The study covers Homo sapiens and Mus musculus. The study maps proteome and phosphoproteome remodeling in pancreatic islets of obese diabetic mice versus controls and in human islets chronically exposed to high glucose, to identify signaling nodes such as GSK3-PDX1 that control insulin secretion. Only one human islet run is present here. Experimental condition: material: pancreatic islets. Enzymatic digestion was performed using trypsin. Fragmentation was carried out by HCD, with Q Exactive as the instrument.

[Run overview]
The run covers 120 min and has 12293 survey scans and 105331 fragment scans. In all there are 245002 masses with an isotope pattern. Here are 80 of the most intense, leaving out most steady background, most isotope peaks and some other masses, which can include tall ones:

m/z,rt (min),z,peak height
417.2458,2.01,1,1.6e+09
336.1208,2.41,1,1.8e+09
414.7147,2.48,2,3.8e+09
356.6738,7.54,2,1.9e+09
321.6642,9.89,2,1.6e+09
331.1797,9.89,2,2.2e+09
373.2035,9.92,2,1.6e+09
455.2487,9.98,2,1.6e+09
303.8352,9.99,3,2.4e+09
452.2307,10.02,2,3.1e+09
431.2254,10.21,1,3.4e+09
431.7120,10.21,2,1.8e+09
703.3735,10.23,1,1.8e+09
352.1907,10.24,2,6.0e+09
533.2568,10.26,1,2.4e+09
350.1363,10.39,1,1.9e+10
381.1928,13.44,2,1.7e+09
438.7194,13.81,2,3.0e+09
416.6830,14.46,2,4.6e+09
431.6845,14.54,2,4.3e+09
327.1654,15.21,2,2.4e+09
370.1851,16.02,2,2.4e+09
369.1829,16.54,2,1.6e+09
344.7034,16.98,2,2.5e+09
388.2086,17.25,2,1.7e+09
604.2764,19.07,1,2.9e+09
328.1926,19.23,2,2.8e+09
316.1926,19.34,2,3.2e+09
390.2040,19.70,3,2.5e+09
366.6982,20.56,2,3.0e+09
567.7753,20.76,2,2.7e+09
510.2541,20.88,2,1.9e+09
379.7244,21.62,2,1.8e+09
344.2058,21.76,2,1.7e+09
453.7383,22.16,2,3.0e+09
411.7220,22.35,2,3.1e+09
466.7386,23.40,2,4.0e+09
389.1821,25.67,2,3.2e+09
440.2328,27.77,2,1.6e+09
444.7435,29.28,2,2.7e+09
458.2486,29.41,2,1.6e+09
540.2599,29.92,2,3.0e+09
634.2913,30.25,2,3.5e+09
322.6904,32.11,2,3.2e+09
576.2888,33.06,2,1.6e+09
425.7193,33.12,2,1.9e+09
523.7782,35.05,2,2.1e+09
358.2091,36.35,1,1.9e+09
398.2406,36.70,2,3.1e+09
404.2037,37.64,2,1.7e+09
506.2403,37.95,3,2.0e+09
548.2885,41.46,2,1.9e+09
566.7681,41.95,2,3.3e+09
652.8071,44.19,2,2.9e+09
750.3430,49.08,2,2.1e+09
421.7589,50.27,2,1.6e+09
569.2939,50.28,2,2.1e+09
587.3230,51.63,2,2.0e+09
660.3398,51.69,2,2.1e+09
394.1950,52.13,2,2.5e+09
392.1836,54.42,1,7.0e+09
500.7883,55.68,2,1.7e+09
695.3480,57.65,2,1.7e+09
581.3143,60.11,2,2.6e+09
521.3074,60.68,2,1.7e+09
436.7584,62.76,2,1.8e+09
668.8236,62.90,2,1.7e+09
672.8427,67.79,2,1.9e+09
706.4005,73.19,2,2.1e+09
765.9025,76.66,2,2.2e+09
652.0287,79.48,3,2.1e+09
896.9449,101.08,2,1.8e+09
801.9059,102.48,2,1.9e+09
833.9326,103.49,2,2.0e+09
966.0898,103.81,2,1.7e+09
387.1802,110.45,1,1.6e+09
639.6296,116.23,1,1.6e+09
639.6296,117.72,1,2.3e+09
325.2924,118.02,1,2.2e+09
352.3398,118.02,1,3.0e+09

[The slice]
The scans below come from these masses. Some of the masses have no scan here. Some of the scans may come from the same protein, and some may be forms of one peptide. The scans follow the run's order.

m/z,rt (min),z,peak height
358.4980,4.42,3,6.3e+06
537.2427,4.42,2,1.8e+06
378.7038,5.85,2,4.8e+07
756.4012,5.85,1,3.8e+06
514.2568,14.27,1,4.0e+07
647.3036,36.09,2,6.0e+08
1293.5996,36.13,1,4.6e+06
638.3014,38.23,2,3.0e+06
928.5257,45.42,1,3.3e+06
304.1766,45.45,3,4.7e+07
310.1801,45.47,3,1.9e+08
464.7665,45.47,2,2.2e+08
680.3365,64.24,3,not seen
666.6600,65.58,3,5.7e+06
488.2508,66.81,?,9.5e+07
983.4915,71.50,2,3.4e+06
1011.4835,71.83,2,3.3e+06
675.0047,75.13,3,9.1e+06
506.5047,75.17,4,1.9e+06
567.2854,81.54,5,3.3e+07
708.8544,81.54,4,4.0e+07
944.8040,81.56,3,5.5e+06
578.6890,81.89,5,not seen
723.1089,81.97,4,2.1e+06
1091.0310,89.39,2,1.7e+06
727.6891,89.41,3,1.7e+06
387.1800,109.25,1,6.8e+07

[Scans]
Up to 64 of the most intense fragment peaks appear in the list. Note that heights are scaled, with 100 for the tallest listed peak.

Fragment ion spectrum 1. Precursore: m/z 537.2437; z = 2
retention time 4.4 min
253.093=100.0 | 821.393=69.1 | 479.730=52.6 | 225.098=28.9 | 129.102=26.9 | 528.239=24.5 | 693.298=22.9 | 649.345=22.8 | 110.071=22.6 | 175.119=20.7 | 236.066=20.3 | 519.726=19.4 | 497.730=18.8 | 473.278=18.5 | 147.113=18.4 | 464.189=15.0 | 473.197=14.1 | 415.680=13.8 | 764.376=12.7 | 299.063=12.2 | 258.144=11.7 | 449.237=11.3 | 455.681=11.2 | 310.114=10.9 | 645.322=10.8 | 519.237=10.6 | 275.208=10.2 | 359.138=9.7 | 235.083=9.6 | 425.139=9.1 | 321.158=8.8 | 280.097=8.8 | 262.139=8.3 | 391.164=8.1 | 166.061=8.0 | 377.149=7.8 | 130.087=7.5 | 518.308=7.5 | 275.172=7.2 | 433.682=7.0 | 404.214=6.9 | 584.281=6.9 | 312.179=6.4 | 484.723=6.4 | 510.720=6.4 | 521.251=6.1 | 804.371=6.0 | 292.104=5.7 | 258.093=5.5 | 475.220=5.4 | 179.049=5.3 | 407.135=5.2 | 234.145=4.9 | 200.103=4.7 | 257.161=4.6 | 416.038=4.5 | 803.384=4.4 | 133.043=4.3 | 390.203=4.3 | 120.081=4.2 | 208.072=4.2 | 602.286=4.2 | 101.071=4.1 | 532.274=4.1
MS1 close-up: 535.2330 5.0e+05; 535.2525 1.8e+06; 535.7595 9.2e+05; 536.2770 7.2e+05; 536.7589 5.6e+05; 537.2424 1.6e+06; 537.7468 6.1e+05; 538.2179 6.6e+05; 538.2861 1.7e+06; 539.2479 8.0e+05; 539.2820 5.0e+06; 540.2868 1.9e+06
Fragment annotation: 253.093 (b2) | 821.393 (y7) | 479.730 (y8^2) | 225.098 (a2) | 129.102 (y1-H2O) | 528.239 (precursor-H2O^2) | 649.345 (y5) | 110.071 (H immonium) | 147.113 (y1) | 464.189 (b8^2) | 764.376 (y6) | 455.681 (b8-NH3^2) | 310.114 (b3) | 235.083 (b2-H2O) | 425.139 (b4) | 130.087 (y1-NH3) | 518.308 (y4) | 804.371 (y7-NH3) | 292.104 (b3-H2O) | 407.135 (b4-H2O) | 803.384 (y7-H2O)
Peptide: DHGDMTNRK, confident, 99%

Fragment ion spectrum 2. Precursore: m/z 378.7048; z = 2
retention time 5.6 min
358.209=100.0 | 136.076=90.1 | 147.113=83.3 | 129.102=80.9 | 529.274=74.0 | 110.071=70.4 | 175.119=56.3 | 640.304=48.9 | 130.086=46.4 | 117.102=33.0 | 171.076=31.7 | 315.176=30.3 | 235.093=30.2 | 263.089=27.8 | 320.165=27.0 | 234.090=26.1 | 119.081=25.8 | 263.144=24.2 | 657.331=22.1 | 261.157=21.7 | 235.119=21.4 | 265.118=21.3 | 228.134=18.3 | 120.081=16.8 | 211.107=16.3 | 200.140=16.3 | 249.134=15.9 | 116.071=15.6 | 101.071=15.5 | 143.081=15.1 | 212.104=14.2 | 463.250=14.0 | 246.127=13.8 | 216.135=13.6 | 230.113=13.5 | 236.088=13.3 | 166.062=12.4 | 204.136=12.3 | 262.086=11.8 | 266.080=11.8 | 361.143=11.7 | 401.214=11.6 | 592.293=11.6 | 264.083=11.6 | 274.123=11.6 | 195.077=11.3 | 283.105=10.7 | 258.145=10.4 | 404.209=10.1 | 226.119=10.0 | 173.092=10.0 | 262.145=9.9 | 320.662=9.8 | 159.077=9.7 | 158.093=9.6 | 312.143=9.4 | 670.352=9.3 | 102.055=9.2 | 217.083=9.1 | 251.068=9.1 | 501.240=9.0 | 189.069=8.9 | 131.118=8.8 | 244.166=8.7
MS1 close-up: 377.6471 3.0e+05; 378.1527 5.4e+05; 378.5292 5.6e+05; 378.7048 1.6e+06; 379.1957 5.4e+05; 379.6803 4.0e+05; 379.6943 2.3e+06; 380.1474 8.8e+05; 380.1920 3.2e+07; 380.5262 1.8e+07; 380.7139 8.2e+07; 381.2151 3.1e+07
Fragment annotation: 358.209 (y4) | 147.113 (y1) | 129.102 (y1-H2O) | 529.274 (y6) | 640.304 (y7-NH3) | 130.086 (y1-NH3) | 657.331 (y7) | 261.157 (y3) | 228.134 (b2) | 211.107 (b2-NH3) | 200.140 (a2) | 101.071 (Q immonium) | 212.104 (int. PGG) | 204.136 (y2) | 592.293 (b7-H2O) | 320.662 (y7-NH3^2)
Peptide: VQGNPGGK, confident, 99%

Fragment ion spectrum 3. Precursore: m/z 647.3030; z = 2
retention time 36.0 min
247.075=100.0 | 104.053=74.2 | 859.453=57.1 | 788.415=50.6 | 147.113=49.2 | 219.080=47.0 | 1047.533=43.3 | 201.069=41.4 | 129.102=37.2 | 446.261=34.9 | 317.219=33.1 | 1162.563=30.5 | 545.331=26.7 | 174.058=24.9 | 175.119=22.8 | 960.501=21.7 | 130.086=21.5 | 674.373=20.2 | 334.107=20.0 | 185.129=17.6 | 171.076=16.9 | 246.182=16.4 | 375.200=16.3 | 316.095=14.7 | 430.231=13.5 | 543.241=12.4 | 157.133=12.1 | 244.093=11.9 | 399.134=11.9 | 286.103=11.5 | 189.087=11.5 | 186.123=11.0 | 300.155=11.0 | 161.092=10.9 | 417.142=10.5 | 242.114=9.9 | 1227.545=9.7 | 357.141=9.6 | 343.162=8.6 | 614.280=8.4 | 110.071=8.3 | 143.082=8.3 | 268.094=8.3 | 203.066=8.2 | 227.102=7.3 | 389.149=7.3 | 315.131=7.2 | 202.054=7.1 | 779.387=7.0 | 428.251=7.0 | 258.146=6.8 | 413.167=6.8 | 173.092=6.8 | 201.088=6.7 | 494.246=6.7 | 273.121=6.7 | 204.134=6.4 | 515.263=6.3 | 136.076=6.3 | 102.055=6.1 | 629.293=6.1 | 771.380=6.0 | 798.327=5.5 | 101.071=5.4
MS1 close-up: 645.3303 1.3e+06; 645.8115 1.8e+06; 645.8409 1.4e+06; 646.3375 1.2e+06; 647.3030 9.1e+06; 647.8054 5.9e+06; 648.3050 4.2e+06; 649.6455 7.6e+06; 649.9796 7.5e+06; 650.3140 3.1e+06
Fragment annotation: 247.075 (b2) | 104.053 (M immonium) | 859.453 (y8) | 788.415 (y7) | 147.113 (y1) | 219.080 (a2) | 1047.533 (y10) | 129.102 (y1-H2O) | 446.261 (y4) | 317.219 (y3) | 1162.563 (y11) | 545.331 (y5) | 960.501 (y9) | 130.086 (y1-NH3) | 674.373 (y6) | 334.107 (b3) | 171.076 (int. ST-H2O) | 246.182 (y2) | 316.095 (b3-H2O) | 430.231 (y8^2) | 244.093 (int. NE) | 189.087 (int. ST) | 300.155 (int. VEA) | 161.092 (int. ST-CO) | 417.142 (b4-H2O) | 343.162 (int. NEV) | 203.066 (int. DS) | 315.131 (int. ANE) | 428.251 (y4-H2O) | 173.092 (int. TA) | 201.088 (int. EA) | 515.263 (y10-H2O^2) | 102.055 (E immonium)
Peptide: MDSTANEVEAVK, confident, 99%

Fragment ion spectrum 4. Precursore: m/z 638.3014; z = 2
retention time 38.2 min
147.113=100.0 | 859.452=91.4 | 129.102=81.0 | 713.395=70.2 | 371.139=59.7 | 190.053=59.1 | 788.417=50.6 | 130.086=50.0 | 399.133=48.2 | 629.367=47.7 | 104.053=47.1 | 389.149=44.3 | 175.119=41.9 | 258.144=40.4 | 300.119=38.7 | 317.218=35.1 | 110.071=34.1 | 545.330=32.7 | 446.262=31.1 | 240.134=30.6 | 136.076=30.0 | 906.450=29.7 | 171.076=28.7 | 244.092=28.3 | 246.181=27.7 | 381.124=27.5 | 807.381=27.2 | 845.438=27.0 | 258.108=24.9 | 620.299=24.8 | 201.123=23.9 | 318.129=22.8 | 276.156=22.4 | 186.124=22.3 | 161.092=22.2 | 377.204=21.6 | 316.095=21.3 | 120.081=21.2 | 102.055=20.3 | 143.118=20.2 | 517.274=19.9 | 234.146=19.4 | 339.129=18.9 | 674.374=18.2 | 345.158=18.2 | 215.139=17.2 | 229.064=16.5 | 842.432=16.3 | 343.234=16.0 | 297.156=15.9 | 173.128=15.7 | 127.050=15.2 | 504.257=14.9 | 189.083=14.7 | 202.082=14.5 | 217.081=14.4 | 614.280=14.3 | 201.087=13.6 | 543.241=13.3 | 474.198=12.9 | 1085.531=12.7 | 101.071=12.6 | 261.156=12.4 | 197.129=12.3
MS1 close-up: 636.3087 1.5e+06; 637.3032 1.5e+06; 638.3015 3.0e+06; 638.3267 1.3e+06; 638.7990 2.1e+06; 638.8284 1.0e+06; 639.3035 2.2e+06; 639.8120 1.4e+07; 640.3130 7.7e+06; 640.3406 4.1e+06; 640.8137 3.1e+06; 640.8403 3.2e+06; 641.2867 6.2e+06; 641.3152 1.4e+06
Against scan 3, the neutral mass is about 18.00 Da lighter. The peaks in common include that scan's y1, y2, y3, y4, y5, y6, y7 and y8. Shifted by that mass: scan 3's b3 to 316.095.
Fragment annotation: 147.113 (y1) | 859.452 (y8) | 129.102 (y1-H2O) | 788.417 (y7) | 130.086 (y1-NH3) | 399.133 (b4-H2O) | 104.053 (M immonium) | 317.218 (y3) | 545.330 (y5) | 446.262 (y4) | 246.181 (y2) | 316.095 (b3) | 102.055 (E immonium) | 674.374 (y6) | 229.064 (b2) | 842.432 (y8-NH3)
Peptide: MD[-18.0106]STANEVEAVK, probable, 85%

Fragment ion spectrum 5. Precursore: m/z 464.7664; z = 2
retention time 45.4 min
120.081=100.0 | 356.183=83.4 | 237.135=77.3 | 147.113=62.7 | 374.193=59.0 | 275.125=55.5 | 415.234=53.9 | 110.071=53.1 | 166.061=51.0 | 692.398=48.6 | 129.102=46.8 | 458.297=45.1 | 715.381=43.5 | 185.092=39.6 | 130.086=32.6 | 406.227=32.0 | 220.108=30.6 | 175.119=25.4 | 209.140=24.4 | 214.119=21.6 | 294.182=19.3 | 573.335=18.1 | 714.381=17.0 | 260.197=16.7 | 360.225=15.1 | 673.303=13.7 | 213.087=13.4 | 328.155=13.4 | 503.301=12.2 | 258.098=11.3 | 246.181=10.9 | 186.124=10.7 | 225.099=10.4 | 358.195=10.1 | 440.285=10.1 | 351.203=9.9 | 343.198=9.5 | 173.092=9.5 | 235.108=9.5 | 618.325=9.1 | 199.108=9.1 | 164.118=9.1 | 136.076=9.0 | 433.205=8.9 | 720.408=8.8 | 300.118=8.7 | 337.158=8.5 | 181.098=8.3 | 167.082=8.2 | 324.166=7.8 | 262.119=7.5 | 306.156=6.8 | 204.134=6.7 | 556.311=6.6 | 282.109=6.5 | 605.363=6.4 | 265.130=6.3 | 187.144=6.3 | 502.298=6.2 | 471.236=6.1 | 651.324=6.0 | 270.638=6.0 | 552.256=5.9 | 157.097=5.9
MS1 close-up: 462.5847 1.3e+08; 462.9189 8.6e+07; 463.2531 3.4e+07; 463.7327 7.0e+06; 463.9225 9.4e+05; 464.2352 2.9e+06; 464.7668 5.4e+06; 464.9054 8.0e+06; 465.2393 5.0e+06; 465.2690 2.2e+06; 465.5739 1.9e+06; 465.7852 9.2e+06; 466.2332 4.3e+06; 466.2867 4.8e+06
Fragment annotation: 120.081 (F immonium) | 237.135 (b2) | 147.113 (y1) | 415.234 (y7^2) | 110.071 (H immonium) | 692.398 (y6) | 129.102 (y1-H2O) | 458.297 (y4) | 130.086 (y1-NH3) | 406.227 (y7-H2O^2) | 209.140 (a2) | 294.182 (y5-H2O^2) | 260.197 (y2) | 225.099 (int. HS) | 440.285 (y4-H2O) | 235.108 (int. SF) | 199.108 (int. PT) | 433.205 (int. SFPT) | 181.098 (int. PT-H2O) | 324.166 (b3) | 306.156 (b3-H2O) | 605.363 (y5) | 471.236 (b4) | 651.324 (b6-H2O)
Peptide: VHSFPTLK, confident, 99%
Another precursor seems to contribute: HHVPSDFNVNVK, charge 3, m/z 464.91; its peaks: 246.181 (y2) | 275.125 (b2) | 360.225 (y3) | 374.193 (b3) | 573.335 (y5) | 673.303 (b6) | 720.408 (y6)

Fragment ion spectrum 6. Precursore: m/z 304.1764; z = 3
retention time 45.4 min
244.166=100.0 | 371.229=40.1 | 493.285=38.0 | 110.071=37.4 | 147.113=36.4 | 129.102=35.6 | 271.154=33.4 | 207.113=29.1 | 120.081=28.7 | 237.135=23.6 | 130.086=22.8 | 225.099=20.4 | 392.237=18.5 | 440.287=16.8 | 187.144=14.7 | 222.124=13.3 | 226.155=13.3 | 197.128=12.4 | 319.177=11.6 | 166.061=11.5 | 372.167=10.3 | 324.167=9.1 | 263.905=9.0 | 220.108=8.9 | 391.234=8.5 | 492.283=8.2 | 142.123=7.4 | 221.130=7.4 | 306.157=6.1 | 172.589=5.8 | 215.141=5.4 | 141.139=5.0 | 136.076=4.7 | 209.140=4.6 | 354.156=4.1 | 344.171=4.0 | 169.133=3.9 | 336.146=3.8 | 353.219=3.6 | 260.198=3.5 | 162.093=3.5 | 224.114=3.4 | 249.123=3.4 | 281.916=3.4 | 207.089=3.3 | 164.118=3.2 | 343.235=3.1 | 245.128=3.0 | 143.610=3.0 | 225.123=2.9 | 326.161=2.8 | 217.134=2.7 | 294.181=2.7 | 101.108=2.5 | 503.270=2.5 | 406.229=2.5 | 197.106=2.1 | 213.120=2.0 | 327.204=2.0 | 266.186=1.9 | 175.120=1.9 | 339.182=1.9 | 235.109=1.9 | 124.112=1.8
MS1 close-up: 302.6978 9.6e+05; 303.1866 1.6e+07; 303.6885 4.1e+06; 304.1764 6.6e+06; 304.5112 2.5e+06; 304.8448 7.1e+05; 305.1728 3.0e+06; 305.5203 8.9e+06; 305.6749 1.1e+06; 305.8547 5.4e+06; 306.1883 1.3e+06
Compared with scan 5, the neutral mass is about 18.01 Da lighter. The peaks in common include scan 5's b2, b3, y1 and y2. Moved by the same mass, divided by the ion's charge: that scan's y4 to 440.287, y7^2 to 406.229.
Fragment annotation: 110.071 (H immonium) | 147.113 (y1) | 129.102 (y1-H2O) | 271.154 (y7^3) | 120.081 (F immonium) | 237.135 (b2) | 130.086 (y1-NH3) | 440.287 (y4) | 372.167 (int. HSF) | 324.167 (b3) | 306.157 (b3-H2O) | 209.140 (a2) | 354.156 (int. HSF-H2O) | 260.198 (y2) | 343.235 (y3) | 294.181 (y5^2) | 101.108 (K immonium) | 406.229 (y7^2)
Peptide: VHSFPT[-18.0106]LK, probable, 90%

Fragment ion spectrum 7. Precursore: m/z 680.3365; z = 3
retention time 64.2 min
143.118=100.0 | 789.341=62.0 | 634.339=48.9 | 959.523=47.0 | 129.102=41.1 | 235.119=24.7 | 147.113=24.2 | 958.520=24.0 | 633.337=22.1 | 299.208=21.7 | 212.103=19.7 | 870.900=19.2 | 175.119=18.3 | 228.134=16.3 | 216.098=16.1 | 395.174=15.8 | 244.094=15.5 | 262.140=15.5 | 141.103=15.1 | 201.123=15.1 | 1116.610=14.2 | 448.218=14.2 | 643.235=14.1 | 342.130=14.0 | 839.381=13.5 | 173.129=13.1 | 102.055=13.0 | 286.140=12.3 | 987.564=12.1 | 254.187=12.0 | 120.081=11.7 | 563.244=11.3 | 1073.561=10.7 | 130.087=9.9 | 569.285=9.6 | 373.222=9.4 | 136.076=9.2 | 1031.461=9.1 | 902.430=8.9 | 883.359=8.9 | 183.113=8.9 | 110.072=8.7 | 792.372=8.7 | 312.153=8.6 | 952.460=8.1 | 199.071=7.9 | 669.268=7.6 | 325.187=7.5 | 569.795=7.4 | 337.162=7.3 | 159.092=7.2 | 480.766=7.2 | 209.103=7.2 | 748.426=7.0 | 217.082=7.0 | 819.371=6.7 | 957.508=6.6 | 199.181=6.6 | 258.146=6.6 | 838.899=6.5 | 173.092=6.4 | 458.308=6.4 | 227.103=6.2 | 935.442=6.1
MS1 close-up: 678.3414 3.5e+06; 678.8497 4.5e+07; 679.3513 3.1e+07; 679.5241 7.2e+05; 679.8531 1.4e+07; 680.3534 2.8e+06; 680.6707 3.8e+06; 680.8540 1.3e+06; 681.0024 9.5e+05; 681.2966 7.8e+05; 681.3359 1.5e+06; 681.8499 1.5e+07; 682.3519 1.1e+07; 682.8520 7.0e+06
Fragment annotation: 143.118 (a1) | 789.341 (y6) | 129.102 (y1-H2O) | 147.113 (y1) | 299.208 (b2) | 870.900 (y14^2) | 216.098 (y3-NH3^2) | 395.174 (y6^2) | 262.140 (y2) | 141.103 (b2-H2O^2) | 448.218 (y3) | 643.235 (int. PEDWD) | 342.130 (int. PED) | 102.055 (E immonium) | 563.244 (y4) | 130.087 (y1-NH3) | 569.285 (b9^2) | 1031.461 (y8) | 902.430 (y7) | 110.072 (H immonium) | 159.092 (W immonium) | 838.899 (y14-CH4SO^2)
Peptide: [+57.0215]-IKPHLM[+15.9949]SQELPEDWDK, possible, 55%; or [+57.0215]-IKP[+15.9949]HLMSQELPEDWDK, unlikely, 10%

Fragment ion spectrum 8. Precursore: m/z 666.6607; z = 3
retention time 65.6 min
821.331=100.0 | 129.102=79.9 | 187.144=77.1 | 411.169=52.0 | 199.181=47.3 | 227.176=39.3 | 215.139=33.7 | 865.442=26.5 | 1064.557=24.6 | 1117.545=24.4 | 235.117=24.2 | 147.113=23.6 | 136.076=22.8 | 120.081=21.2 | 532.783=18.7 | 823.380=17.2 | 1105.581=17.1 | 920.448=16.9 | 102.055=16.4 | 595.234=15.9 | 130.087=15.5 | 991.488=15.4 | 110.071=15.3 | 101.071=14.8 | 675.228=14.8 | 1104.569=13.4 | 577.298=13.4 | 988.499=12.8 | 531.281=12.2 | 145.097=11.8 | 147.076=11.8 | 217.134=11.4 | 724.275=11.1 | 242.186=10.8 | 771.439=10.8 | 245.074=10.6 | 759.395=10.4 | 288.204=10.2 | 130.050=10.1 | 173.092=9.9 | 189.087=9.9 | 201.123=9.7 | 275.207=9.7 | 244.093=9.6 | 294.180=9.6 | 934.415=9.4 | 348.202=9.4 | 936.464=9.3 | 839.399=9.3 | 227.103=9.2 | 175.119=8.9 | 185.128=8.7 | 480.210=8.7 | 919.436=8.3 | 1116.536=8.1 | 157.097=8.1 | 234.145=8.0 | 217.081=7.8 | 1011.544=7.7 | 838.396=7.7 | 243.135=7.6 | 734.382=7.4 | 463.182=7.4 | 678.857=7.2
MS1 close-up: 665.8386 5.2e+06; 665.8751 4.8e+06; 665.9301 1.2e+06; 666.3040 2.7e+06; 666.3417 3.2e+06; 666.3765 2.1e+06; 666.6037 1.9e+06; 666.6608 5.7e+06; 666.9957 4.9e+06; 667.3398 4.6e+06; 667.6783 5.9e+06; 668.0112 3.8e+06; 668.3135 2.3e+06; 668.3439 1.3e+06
Fragment annotation: 821.331 (y6) | 129.102 (y1-H2O) | 411.169 (y6^2) | 1064.557 (b9) | 147.113 (y1) | 532.783 (b9^2) | 102.055 (E immonium) | 595.234 (y4) | 130.087 (y1-NH3) | 110.071 (H immonium) | 101.071 (Q immonium) | 675.228 (int. PEDW[+31.9898]D) | 724.275 (y5) | 242.186 (b2) | 934.415 (y7) | 348.202 (int. PHL) | 480.210 (y3) | 463.182 (y3-NH3)
Peptide: IKPHLMSQELPEDW[+31.9898]DK, possible, 40%

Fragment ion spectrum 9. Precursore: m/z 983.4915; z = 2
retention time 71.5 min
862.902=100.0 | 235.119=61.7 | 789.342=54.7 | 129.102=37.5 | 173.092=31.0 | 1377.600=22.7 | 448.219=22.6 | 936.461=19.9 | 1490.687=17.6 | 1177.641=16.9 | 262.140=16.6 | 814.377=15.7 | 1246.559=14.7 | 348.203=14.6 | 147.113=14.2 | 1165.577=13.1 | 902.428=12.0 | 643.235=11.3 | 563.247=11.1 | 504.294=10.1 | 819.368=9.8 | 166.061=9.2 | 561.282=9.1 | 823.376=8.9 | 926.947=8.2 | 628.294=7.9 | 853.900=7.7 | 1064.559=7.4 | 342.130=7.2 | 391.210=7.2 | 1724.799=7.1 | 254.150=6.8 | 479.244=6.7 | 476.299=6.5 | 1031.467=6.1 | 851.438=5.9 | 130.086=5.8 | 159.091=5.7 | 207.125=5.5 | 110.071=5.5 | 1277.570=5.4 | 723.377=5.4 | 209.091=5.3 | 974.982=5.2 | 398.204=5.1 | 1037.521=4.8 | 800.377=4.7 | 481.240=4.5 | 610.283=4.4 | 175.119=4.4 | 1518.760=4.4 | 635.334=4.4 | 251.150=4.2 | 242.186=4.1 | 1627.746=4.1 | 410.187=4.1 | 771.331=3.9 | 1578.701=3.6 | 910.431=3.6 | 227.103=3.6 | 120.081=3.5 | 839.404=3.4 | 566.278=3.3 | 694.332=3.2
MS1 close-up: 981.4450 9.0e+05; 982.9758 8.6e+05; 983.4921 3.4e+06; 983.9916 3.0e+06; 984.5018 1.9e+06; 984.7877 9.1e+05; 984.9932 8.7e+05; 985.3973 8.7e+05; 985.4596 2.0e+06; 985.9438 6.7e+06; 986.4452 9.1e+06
Fragment annotation: 862.902 (y14^2) | 235.119 (int. PH) | 789.342 (y6) | 129.102 (y1-H2O) | 1377.600 (y11) | 448.219 (y3) | 1490.687 (y12) | 1177.641 (b10) | 262.140 (y2) | 814.377 (y13^2) | 1246.559 (y10) | 348.203 (int. PHL) | 147.113 (y1) | 902.428 (y7) | 643.235 (int. PEDWD) | 563.247 (y4) | 926.947 (y15^2) | 853.900 (y14-H2O^2) | 1064.559 (b9) | 342.130 (int. PED) | 1724.799 (y14) | 479.244 (int. PHLM) | 476.299 (b4) | 1031.467 (y8) | 130.086 (y1-NH3) | 159.091 (W immonium) | 207.125 (int. PH-CO) | 110.071 (H immonium) | 209.091 (int. PE-H2O) | 974.982 (precursor-NH3^2) | 1518.760 (b13) | 251.150 (int. HL) | 242.186 (b2) | 1627.746 (y13) | 771.331 (y6-H2O) | 910.431 (b15^2) | 227.103 (int. PE) | 566.278 (int. PHLMS) | 694.332 (int. PHLMSQ)
Peptide: IKPHLMSQELPEDWDK, confident, 99%

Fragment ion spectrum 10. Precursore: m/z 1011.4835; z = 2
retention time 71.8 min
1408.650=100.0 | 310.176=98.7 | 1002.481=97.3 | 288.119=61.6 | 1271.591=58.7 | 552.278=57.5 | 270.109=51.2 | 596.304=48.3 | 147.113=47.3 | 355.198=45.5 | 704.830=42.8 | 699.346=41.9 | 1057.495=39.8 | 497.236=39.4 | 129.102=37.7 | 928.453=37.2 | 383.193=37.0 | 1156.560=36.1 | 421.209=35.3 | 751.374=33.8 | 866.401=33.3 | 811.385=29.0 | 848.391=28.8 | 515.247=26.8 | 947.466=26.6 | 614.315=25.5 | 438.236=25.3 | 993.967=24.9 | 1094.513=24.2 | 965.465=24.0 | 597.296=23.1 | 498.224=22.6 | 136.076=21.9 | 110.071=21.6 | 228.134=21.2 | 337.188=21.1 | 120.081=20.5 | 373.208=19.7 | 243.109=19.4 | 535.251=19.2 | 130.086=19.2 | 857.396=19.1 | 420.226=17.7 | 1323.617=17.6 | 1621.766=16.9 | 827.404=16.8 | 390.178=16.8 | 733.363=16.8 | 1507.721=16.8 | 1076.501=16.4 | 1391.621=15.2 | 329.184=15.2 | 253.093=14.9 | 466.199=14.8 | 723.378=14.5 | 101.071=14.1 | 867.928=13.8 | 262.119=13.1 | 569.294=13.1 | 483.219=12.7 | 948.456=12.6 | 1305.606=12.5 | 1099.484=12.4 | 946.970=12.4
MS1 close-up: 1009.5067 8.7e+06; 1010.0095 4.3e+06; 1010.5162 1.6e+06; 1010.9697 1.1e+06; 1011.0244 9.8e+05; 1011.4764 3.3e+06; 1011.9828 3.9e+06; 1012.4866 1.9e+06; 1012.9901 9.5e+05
Fragment annotation: 1408.650 (y11) | 310.176 (y2) | 1002.481 (precursor-H2O^2) | 288.119 (b3) | 1271.591 (y10) | 552.278 (y4) | 270.109 (b3-H2O) | 596.304 (b6-H2O) | 147.113 (y1) | 704.830 (y11^2) | 699.346 (y5) | 1057.495 (y8) | 497.236 (b5-H2O) | 129.102 (y1-H2O) | 928.453 (y7) | 383.193 (b4-H2O) | 1156.560 (y9) | 421.209 (y3-NH3) | 751.374 (b7) | 866.401 (b8) | 811.385 (y13^2) | 848.391 (b8-H2O) | 515.247 (b5) | 947.466 (b9-H2O) | 614.315 (b6) | 438.236 (y3) | 1094.513 (b10) | 965.465 (b9) | 498.224 (b5-NH3) | 136.076 (Y immonium) | 110.071 (H immonium) | 228.134 (int. IN) | 120.081 (F immonium) | 243.109 (int. NQ) | 535.251 (y4-NH3) | 130.086 (y1-NH3) | 420.226 (y3-H2O) | 1323.617 (b12) | 1621.766 (y13) | 827.404 (y6) | 390.178 (int. QFN) | 733.363 (b7-H2O) | 1507.721 (y12) | 1076.501 (b10-H2O) | 1391.621 (y11-NH3) | 329.184 (int. TIN) | 253.093 (int. HD) | 723.378 (a7) | 101.071 (Q immonium) | 867.928 (y14^2) | 262.119 (int. FN) | 1305.606 (b12-H2O) | 946.970 (y16^2)
Peptide: EGTINVHDVETQFNQYK, confident, 99%

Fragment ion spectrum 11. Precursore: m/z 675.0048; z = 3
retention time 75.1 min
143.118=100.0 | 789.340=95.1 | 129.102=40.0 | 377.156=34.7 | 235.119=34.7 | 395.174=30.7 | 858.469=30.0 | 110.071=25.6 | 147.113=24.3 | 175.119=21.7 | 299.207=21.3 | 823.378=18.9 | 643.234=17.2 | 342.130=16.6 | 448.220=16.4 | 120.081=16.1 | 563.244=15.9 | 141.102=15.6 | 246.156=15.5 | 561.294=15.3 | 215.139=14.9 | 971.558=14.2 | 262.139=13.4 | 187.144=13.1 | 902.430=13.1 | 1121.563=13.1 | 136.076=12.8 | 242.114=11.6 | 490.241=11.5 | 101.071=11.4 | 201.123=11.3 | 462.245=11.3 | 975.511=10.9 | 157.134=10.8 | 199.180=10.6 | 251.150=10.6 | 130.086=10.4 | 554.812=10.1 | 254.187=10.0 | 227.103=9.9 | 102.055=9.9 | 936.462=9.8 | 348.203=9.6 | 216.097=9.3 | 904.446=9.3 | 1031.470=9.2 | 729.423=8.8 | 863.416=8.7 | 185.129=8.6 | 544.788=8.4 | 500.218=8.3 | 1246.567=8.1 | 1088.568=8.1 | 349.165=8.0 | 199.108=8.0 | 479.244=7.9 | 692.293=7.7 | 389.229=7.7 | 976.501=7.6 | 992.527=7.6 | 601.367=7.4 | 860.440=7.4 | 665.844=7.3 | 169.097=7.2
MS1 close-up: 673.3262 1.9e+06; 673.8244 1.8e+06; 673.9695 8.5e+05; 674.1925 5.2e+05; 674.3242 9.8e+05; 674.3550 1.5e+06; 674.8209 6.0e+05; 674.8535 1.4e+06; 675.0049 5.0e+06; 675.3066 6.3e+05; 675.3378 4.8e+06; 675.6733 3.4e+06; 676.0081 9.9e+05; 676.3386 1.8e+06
Against scan 9, this peptide measures about 57.02 Da heavier. Shared peaks include that scan's y1, y2, y3, y4, y6, y7, y8 and y10. Moved by the same mass: scan 9's b2 to 299.207, b9 to 1121.563.
Fragment annotation: 143.118 (a1) | 789.340 (y6) | 129.102 (y1-H2O) | 235.119 (int. PH) | 395.174 (y6^2) | 110.071 (H immonium) | 147.113 (y1) | 299.207 (b2) | 643.234 (int. PEDWD) | 342.130 (int. PED) | 448.220 (y3) | 563.244 (y4) | 141.102 (b2-H2O^2) | 561.294 (b9^2) | 262.139 (y2) | 902.430 (y7) | 1121.563 (b9) | 101.071 (Q immonium) | 975.511 (b8-NH3) | 251.150 (int. HL) | 130.086 (y1-NH3) | 227.103 (int. PE) | 102.055 (E immonium) | 348.203 (int. PHL) | 216.097 (y3-NH3^2) | 1031.470 (y8) | 1246.567 (y10) | 199.108 (int. PE-CO) | 479.244 (int. PHLM) | 692.293 (y5) | 389.229 (b6^2) | 992.527 (b8)
Peptide: [+57.0215]-IKPHLMSQELPEDWDK, possible, 60%; or IKPH[+57.0215]LMSQELPEDWDK, unlikely, 5%

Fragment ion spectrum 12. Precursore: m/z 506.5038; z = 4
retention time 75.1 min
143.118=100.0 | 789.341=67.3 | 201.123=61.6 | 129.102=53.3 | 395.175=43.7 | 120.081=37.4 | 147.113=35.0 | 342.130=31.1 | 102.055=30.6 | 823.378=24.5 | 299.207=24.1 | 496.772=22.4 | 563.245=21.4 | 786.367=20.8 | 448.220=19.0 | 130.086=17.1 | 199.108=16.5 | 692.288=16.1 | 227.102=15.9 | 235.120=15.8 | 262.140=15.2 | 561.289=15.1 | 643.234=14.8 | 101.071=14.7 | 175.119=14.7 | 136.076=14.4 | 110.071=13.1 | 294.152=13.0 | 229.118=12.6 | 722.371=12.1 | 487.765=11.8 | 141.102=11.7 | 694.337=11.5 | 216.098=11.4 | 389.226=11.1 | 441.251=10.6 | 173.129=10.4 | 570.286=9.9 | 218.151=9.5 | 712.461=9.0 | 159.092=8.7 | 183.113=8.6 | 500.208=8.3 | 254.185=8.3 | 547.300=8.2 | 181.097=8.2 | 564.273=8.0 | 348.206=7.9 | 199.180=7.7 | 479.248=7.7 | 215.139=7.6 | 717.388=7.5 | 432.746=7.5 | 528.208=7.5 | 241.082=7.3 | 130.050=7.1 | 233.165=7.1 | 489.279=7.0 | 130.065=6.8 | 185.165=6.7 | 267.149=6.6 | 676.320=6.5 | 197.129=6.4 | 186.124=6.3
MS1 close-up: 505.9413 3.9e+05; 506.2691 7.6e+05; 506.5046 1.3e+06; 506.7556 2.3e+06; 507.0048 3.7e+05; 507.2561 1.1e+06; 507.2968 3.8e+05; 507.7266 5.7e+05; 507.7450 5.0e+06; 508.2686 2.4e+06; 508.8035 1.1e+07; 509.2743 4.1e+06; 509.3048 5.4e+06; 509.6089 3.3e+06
Compared with scan 9, this peptide measures about 57.02 Da heavier. The peaks in common include scan 9's y1, y2, y3, y4 and y6. Shifted by that mass: scan 9's b2 to 299.207.
Fragment annotation: 143.118 (a1) | 789.341 (y6) | 129.102 (y1-H2O) | 395.175 (y6^2) | 147.113 (y1) | 342.130 (int. PED) | 102.055 (E immonium) | 299.207 (b2) | 496.772 (b8^2) | 563.245 (y4) | 448.220 (y3) | 130.086 (y1-NH3) | 199.108 (int. PE-CO) | 692.288 (y5) | 227.102 (int. PE) | 235.120 (int. PH) | 262.140 (y2) | 561.289 (b9^2) | 643.234 (int. PEDWD) | 101.071 (Q immonium) | 110.071 (H immonium) | 722.371 (b12-NH3^2) | 487.765 (b8-H2O^2) | 141.102 (b2-H2O^2) | 694.337 (int. PHLMSQ) | 216.098 (y3-NH3^2) | 389.226 (b6^2) | 159.092 (W immonium) | 348.206 (int. PHL) | 432.746 (b7^2) | 528.208 (int. PEDW)
Peptide: [+57.0215]-IKPHLMSQELPEDWDK, possible, 60%; or IKPH[+57.0215]LMSQELPEDWDK, unlikely, 5%

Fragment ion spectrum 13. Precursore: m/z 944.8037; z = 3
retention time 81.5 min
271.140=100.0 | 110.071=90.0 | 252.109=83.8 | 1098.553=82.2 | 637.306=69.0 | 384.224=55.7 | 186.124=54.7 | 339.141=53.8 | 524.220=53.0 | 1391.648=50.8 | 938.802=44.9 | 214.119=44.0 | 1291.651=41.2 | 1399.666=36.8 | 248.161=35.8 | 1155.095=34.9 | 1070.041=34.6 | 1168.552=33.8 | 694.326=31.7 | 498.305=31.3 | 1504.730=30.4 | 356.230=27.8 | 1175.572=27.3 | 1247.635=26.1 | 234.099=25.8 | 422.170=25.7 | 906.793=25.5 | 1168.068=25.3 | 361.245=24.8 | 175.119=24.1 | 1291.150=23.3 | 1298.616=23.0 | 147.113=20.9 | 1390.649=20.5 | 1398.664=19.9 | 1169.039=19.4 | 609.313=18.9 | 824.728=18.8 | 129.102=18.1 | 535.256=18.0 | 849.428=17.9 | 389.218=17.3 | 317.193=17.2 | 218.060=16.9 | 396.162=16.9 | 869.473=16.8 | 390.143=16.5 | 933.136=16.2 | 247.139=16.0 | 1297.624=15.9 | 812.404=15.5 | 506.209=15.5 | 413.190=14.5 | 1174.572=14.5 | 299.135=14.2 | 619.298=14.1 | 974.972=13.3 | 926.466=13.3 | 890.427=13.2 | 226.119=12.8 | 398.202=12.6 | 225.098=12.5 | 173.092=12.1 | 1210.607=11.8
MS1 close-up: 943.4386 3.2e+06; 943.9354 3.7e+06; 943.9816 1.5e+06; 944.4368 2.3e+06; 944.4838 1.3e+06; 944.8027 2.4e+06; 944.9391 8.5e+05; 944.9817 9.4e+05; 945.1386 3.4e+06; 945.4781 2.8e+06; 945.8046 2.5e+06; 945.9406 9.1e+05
Fragment annotation: 110.071 (H immonium) | 252.109 (b3) | 1098.553 (y20^2) | 637.306 (b7) | 339.141 (b4) | 524.220 (b6) | 938.802 (precursor-H2O^3) | 1291.651 (y24^2+i) | 248.161 (y2) | 1155.095 (y21^2) | 1070.041 (y19^2) | 694.326 (b8) | 498.305 (y4) | 1247.635 (y23^2) | 234.099 (b3-H2O) | 906.793 (y25^3) | 361.245 (y3) | 1291.150 (y24^2) | 147.113 (y1) | 609.313 (a7) | 129.102 (y1-H2O) | 849.428 (y14^2) | 396.162 (b5) | 869.473 (y7) | 506.209 (b6-H2O) | 619.298 (b7-H2O) | 225.098 (int. HS) | 1210.607 (y10)
Peptide: GGHSGQLGPSSVAPSFRPEDELEHLTK, confident, 99%

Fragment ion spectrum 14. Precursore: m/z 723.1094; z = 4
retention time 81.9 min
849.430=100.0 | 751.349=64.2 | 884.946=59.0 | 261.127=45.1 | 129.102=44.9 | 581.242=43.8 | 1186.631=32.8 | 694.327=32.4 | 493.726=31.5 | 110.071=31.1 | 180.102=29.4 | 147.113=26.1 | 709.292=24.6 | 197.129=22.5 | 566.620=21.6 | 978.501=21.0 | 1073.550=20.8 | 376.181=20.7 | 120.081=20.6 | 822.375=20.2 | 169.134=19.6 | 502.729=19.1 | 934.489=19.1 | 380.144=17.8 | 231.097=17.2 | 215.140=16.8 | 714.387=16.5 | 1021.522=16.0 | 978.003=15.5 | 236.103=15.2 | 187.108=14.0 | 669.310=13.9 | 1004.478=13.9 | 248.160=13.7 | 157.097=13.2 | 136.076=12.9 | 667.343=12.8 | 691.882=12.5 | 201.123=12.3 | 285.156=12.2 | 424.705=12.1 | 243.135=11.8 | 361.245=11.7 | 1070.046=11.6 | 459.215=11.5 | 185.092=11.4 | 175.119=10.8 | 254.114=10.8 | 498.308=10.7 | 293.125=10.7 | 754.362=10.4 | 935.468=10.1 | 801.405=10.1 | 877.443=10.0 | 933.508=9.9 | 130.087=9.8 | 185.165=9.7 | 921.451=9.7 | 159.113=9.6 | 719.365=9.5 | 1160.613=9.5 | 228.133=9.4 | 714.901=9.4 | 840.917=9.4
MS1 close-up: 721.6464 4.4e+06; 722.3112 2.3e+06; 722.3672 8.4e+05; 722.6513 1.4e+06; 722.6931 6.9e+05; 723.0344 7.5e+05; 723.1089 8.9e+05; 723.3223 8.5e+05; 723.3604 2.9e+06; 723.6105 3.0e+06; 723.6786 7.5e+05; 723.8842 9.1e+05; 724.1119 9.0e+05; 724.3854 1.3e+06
Fragment annotation: 849.430 (y14^2) | 751.349 (b8) | 884.946 (y15^2) | 129.102 (y1-H2O) | 581.242 (b6) | 694.327 (b7) | 110.071 (H immonium) | 147.113 (y1) | 197.129 (int. LT-H2O) | 566.620 (y14^3) | 978.501 (y17^2+i) | 376.181 (b8^2) | 120.081 (F immonium) | 502.729 (b11-H2O^2) | 934.489 (y16^2) | 215.140 (int. LT) | 1021.522 (y18^2) | 978.003 (y17^2) | 187.108 (int. SV) | 248.160 (y2) | 157.097 (int. PS-CO) | 424.705 (b9^2) | 243.135 (int. EL) | 361.245 (y3) | 1070.046 (y19^2) | 459.215 (b10-H2O^2) | 185.092 (int. PS) | 498.308 (y4) | 130.087 (y1-NH3) | 159.113 (int. SV-CO) | 840.917 (y14-NH3^2)
Peptide: GGH[+57.0215]SGQLGPSSVAPSFRPEDELEHLTK, unlikely, 15%; or [+57.0215]-GGHSGQLGPSSVAPSFRPEDELEHLTK, unlikely, 15%

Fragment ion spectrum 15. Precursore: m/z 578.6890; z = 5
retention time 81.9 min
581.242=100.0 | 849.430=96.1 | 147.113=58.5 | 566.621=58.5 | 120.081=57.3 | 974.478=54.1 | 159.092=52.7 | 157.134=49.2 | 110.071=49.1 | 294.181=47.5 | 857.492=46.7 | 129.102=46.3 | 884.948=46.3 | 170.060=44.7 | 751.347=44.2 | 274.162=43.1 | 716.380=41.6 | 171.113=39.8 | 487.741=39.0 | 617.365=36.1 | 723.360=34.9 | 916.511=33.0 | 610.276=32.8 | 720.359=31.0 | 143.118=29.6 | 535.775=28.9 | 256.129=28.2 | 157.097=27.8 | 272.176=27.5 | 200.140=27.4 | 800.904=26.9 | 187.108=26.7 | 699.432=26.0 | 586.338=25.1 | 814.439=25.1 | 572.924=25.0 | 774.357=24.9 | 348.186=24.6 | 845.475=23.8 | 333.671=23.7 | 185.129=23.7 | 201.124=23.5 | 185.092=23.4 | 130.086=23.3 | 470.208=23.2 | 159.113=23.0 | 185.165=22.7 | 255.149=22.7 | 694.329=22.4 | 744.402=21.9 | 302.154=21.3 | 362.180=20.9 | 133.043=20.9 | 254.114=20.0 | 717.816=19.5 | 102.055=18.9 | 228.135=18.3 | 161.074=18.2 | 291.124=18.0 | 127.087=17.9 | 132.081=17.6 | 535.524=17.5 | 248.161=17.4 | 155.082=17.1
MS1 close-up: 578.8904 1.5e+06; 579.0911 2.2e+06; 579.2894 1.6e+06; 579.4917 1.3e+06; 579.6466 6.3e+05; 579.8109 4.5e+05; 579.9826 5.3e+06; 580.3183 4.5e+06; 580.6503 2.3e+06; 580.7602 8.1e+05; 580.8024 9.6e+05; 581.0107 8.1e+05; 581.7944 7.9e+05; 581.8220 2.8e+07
Fragment annotation: 581.242 (b6) | 849.430 (y14^2) | 147.113 (y1) | 566.621 (y14^3) | 120.081 (F immonium) | 110.071 (H immonium) | 129.102 (y1-H2O) | 884.948 (y15^2) | 751.347 (b8) | 256.129 (int. APS) | 800.904 (y13^2) | 130.086 (y1-NH3) | 694.329 (b7) | 102.055 (E immonium) | 291.124 (b6^2) | 248.161 (y2)
Peptide: [+57.0215]-GGHSGQLGPSSVAPSFRPEDELEHLTK, unlikely, 20%; or GGH[+57.0215]SGQLGPSSVAPSFRPEDELEHLTK, unlikely, 15%

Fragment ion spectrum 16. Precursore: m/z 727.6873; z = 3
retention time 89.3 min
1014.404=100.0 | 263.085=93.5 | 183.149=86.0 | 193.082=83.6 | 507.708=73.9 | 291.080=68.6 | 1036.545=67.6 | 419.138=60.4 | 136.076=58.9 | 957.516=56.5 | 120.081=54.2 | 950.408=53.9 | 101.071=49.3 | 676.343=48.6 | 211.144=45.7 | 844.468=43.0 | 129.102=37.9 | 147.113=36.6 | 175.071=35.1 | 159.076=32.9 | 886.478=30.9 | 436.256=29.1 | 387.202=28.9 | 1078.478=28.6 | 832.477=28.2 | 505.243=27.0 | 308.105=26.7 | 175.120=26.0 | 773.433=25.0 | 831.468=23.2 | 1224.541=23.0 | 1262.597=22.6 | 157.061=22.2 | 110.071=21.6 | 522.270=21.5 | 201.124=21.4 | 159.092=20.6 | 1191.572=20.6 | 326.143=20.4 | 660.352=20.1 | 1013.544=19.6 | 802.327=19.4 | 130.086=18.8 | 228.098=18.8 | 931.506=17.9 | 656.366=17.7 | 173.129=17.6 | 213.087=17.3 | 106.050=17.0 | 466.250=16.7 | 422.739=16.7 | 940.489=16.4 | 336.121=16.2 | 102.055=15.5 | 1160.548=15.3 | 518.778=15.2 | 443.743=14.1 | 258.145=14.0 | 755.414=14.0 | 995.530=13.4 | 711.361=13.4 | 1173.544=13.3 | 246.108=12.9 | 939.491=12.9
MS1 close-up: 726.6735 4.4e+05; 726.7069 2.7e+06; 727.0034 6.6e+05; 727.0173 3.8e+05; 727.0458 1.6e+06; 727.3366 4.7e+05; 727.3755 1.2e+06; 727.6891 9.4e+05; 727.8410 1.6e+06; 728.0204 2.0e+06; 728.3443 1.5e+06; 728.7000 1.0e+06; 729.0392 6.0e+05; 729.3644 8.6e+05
Fragment annotation: 1014.404 (y8) | 507.708 (y8^2) | 1036.545 (b12-H2O) | 136.076 (Y immonium) | 957.516 (b11) | 950.408 (y8-CH4SO) | 676.343 (b8) | 129.102 (y1-H2O) | 147.113 (y1) | 886.478 (b10) | 436.256 (int. PGPLA) | 505.243 (b6-NH3) | 1224.541 (y10) | 522.270 (b6) | 326.143 (b4) | 802.327 (y6) | 130.086 (y1-NH3) | 940.489 (b11-NH3) | 102.055 (E immonium) | 1160.548 (y10-CH4SO) | 258.145 (y2-H2O) | 939.491 (b11-H2O)
Peptide: GPGNPVPGPLAPLPDYM[+15.9949]SEEK, probable, 90%

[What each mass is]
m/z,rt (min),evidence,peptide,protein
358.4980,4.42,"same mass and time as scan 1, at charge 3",DHGDMTNRK,PRPF8
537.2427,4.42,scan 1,DHGDMTNRK,PRPF8
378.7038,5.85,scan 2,VQGNPGGK,LPP
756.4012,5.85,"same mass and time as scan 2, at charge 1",VQGNPGGK,LPP
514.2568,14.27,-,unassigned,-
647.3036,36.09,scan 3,MDSTANEVEAVK,P4HB
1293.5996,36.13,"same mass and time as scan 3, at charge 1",MDSTANEVEAVK,P4HB
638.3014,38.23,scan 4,MD[-18.0106]STANEVEAVK,P4HB
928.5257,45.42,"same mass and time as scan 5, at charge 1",VHSFPTLK,P4HB
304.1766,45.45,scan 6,VHSFPT[-18.0106]LK,P4HB
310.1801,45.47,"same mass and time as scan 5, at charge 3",VHSFPTLK,P4HB
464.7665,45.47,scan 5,VHSFPTLK,P4HB
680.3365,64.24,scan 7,[+57.0215]-IKPHLM[+15.9949]SQELPEDWDK (uncertain),"P4HB, if the peptide is right"
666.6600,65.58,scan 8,IKPHLMSQELPEDW[+31.9898]DK (only a guess),"P4HB, if the peptide is right"
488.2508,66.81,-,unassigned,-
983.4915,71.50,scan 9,IKPHLMSQELPEDWDK,P4HB
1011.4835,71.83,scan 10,EGTINVHDVETQFNQYK,MUC1
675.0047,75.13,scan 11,[+57.0215]-IKPHLMSQELPEDWDK (uncertain),"P4HB, if the peptide is right"
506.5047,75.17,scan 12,[+57.0215]-IKPHLMSQELPEDWDK (uncertain),"P4HB, if the peptide is right"
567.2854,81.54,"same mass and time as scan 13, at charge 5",GGHSGQLGPSSVAPSFRPEDELEHLTK,LPP
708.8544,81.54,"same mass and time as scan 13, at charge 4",GGHSGQLGPSSVAPSFRPEDELEHLTK,LPP
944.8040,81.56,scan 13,GGHSGQLGPSSVAPSFRPEDELEHLTK,LPP
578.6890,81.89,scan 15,[+57.0215]-GGHSGQLGPSSVAPSFRPEDELEHLTK (only a guess),"LPP, if the peptide is right"
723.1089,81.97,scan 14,GGH[+57.0215]SGQLGPSSVAPSFRPEDELEHLTK (only a guess),"LPP, if the peptide is right"
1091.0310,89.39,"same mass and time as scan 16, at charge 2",GPGNPVPGPLAPLPDYM[+15.9949]SEEK,PRPF8
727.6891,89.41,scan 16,GPGNPVPGPLAPLPDYM[+15.9949]SEEK,PRPF8
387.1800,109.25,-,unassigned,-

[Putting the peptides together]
- Scans 1 and 16: 2 peptides of Pre-mRNA-processing-splicing factor 8 (PRPF8, Q6P2Q9). These scans cover residues 9-29 and 72-80 of its 2335 residues.
- Scans 2 and 13: 2 peptides of Lipoma-preferred partner (LPP, Q93052). These scans cover residues 101-108 and 372-398 of its 612 residues. Scans 14 and 15 may belong here too.
- Scans 3, 4, 5, 6 and 9: 3 peptides of Protein disulfide-isomerase (P4HB, P07237). These scans cover residues 351-366 and 425-444 of its 508 residues. Scans 7, 8, 11 and 12 may belong here too.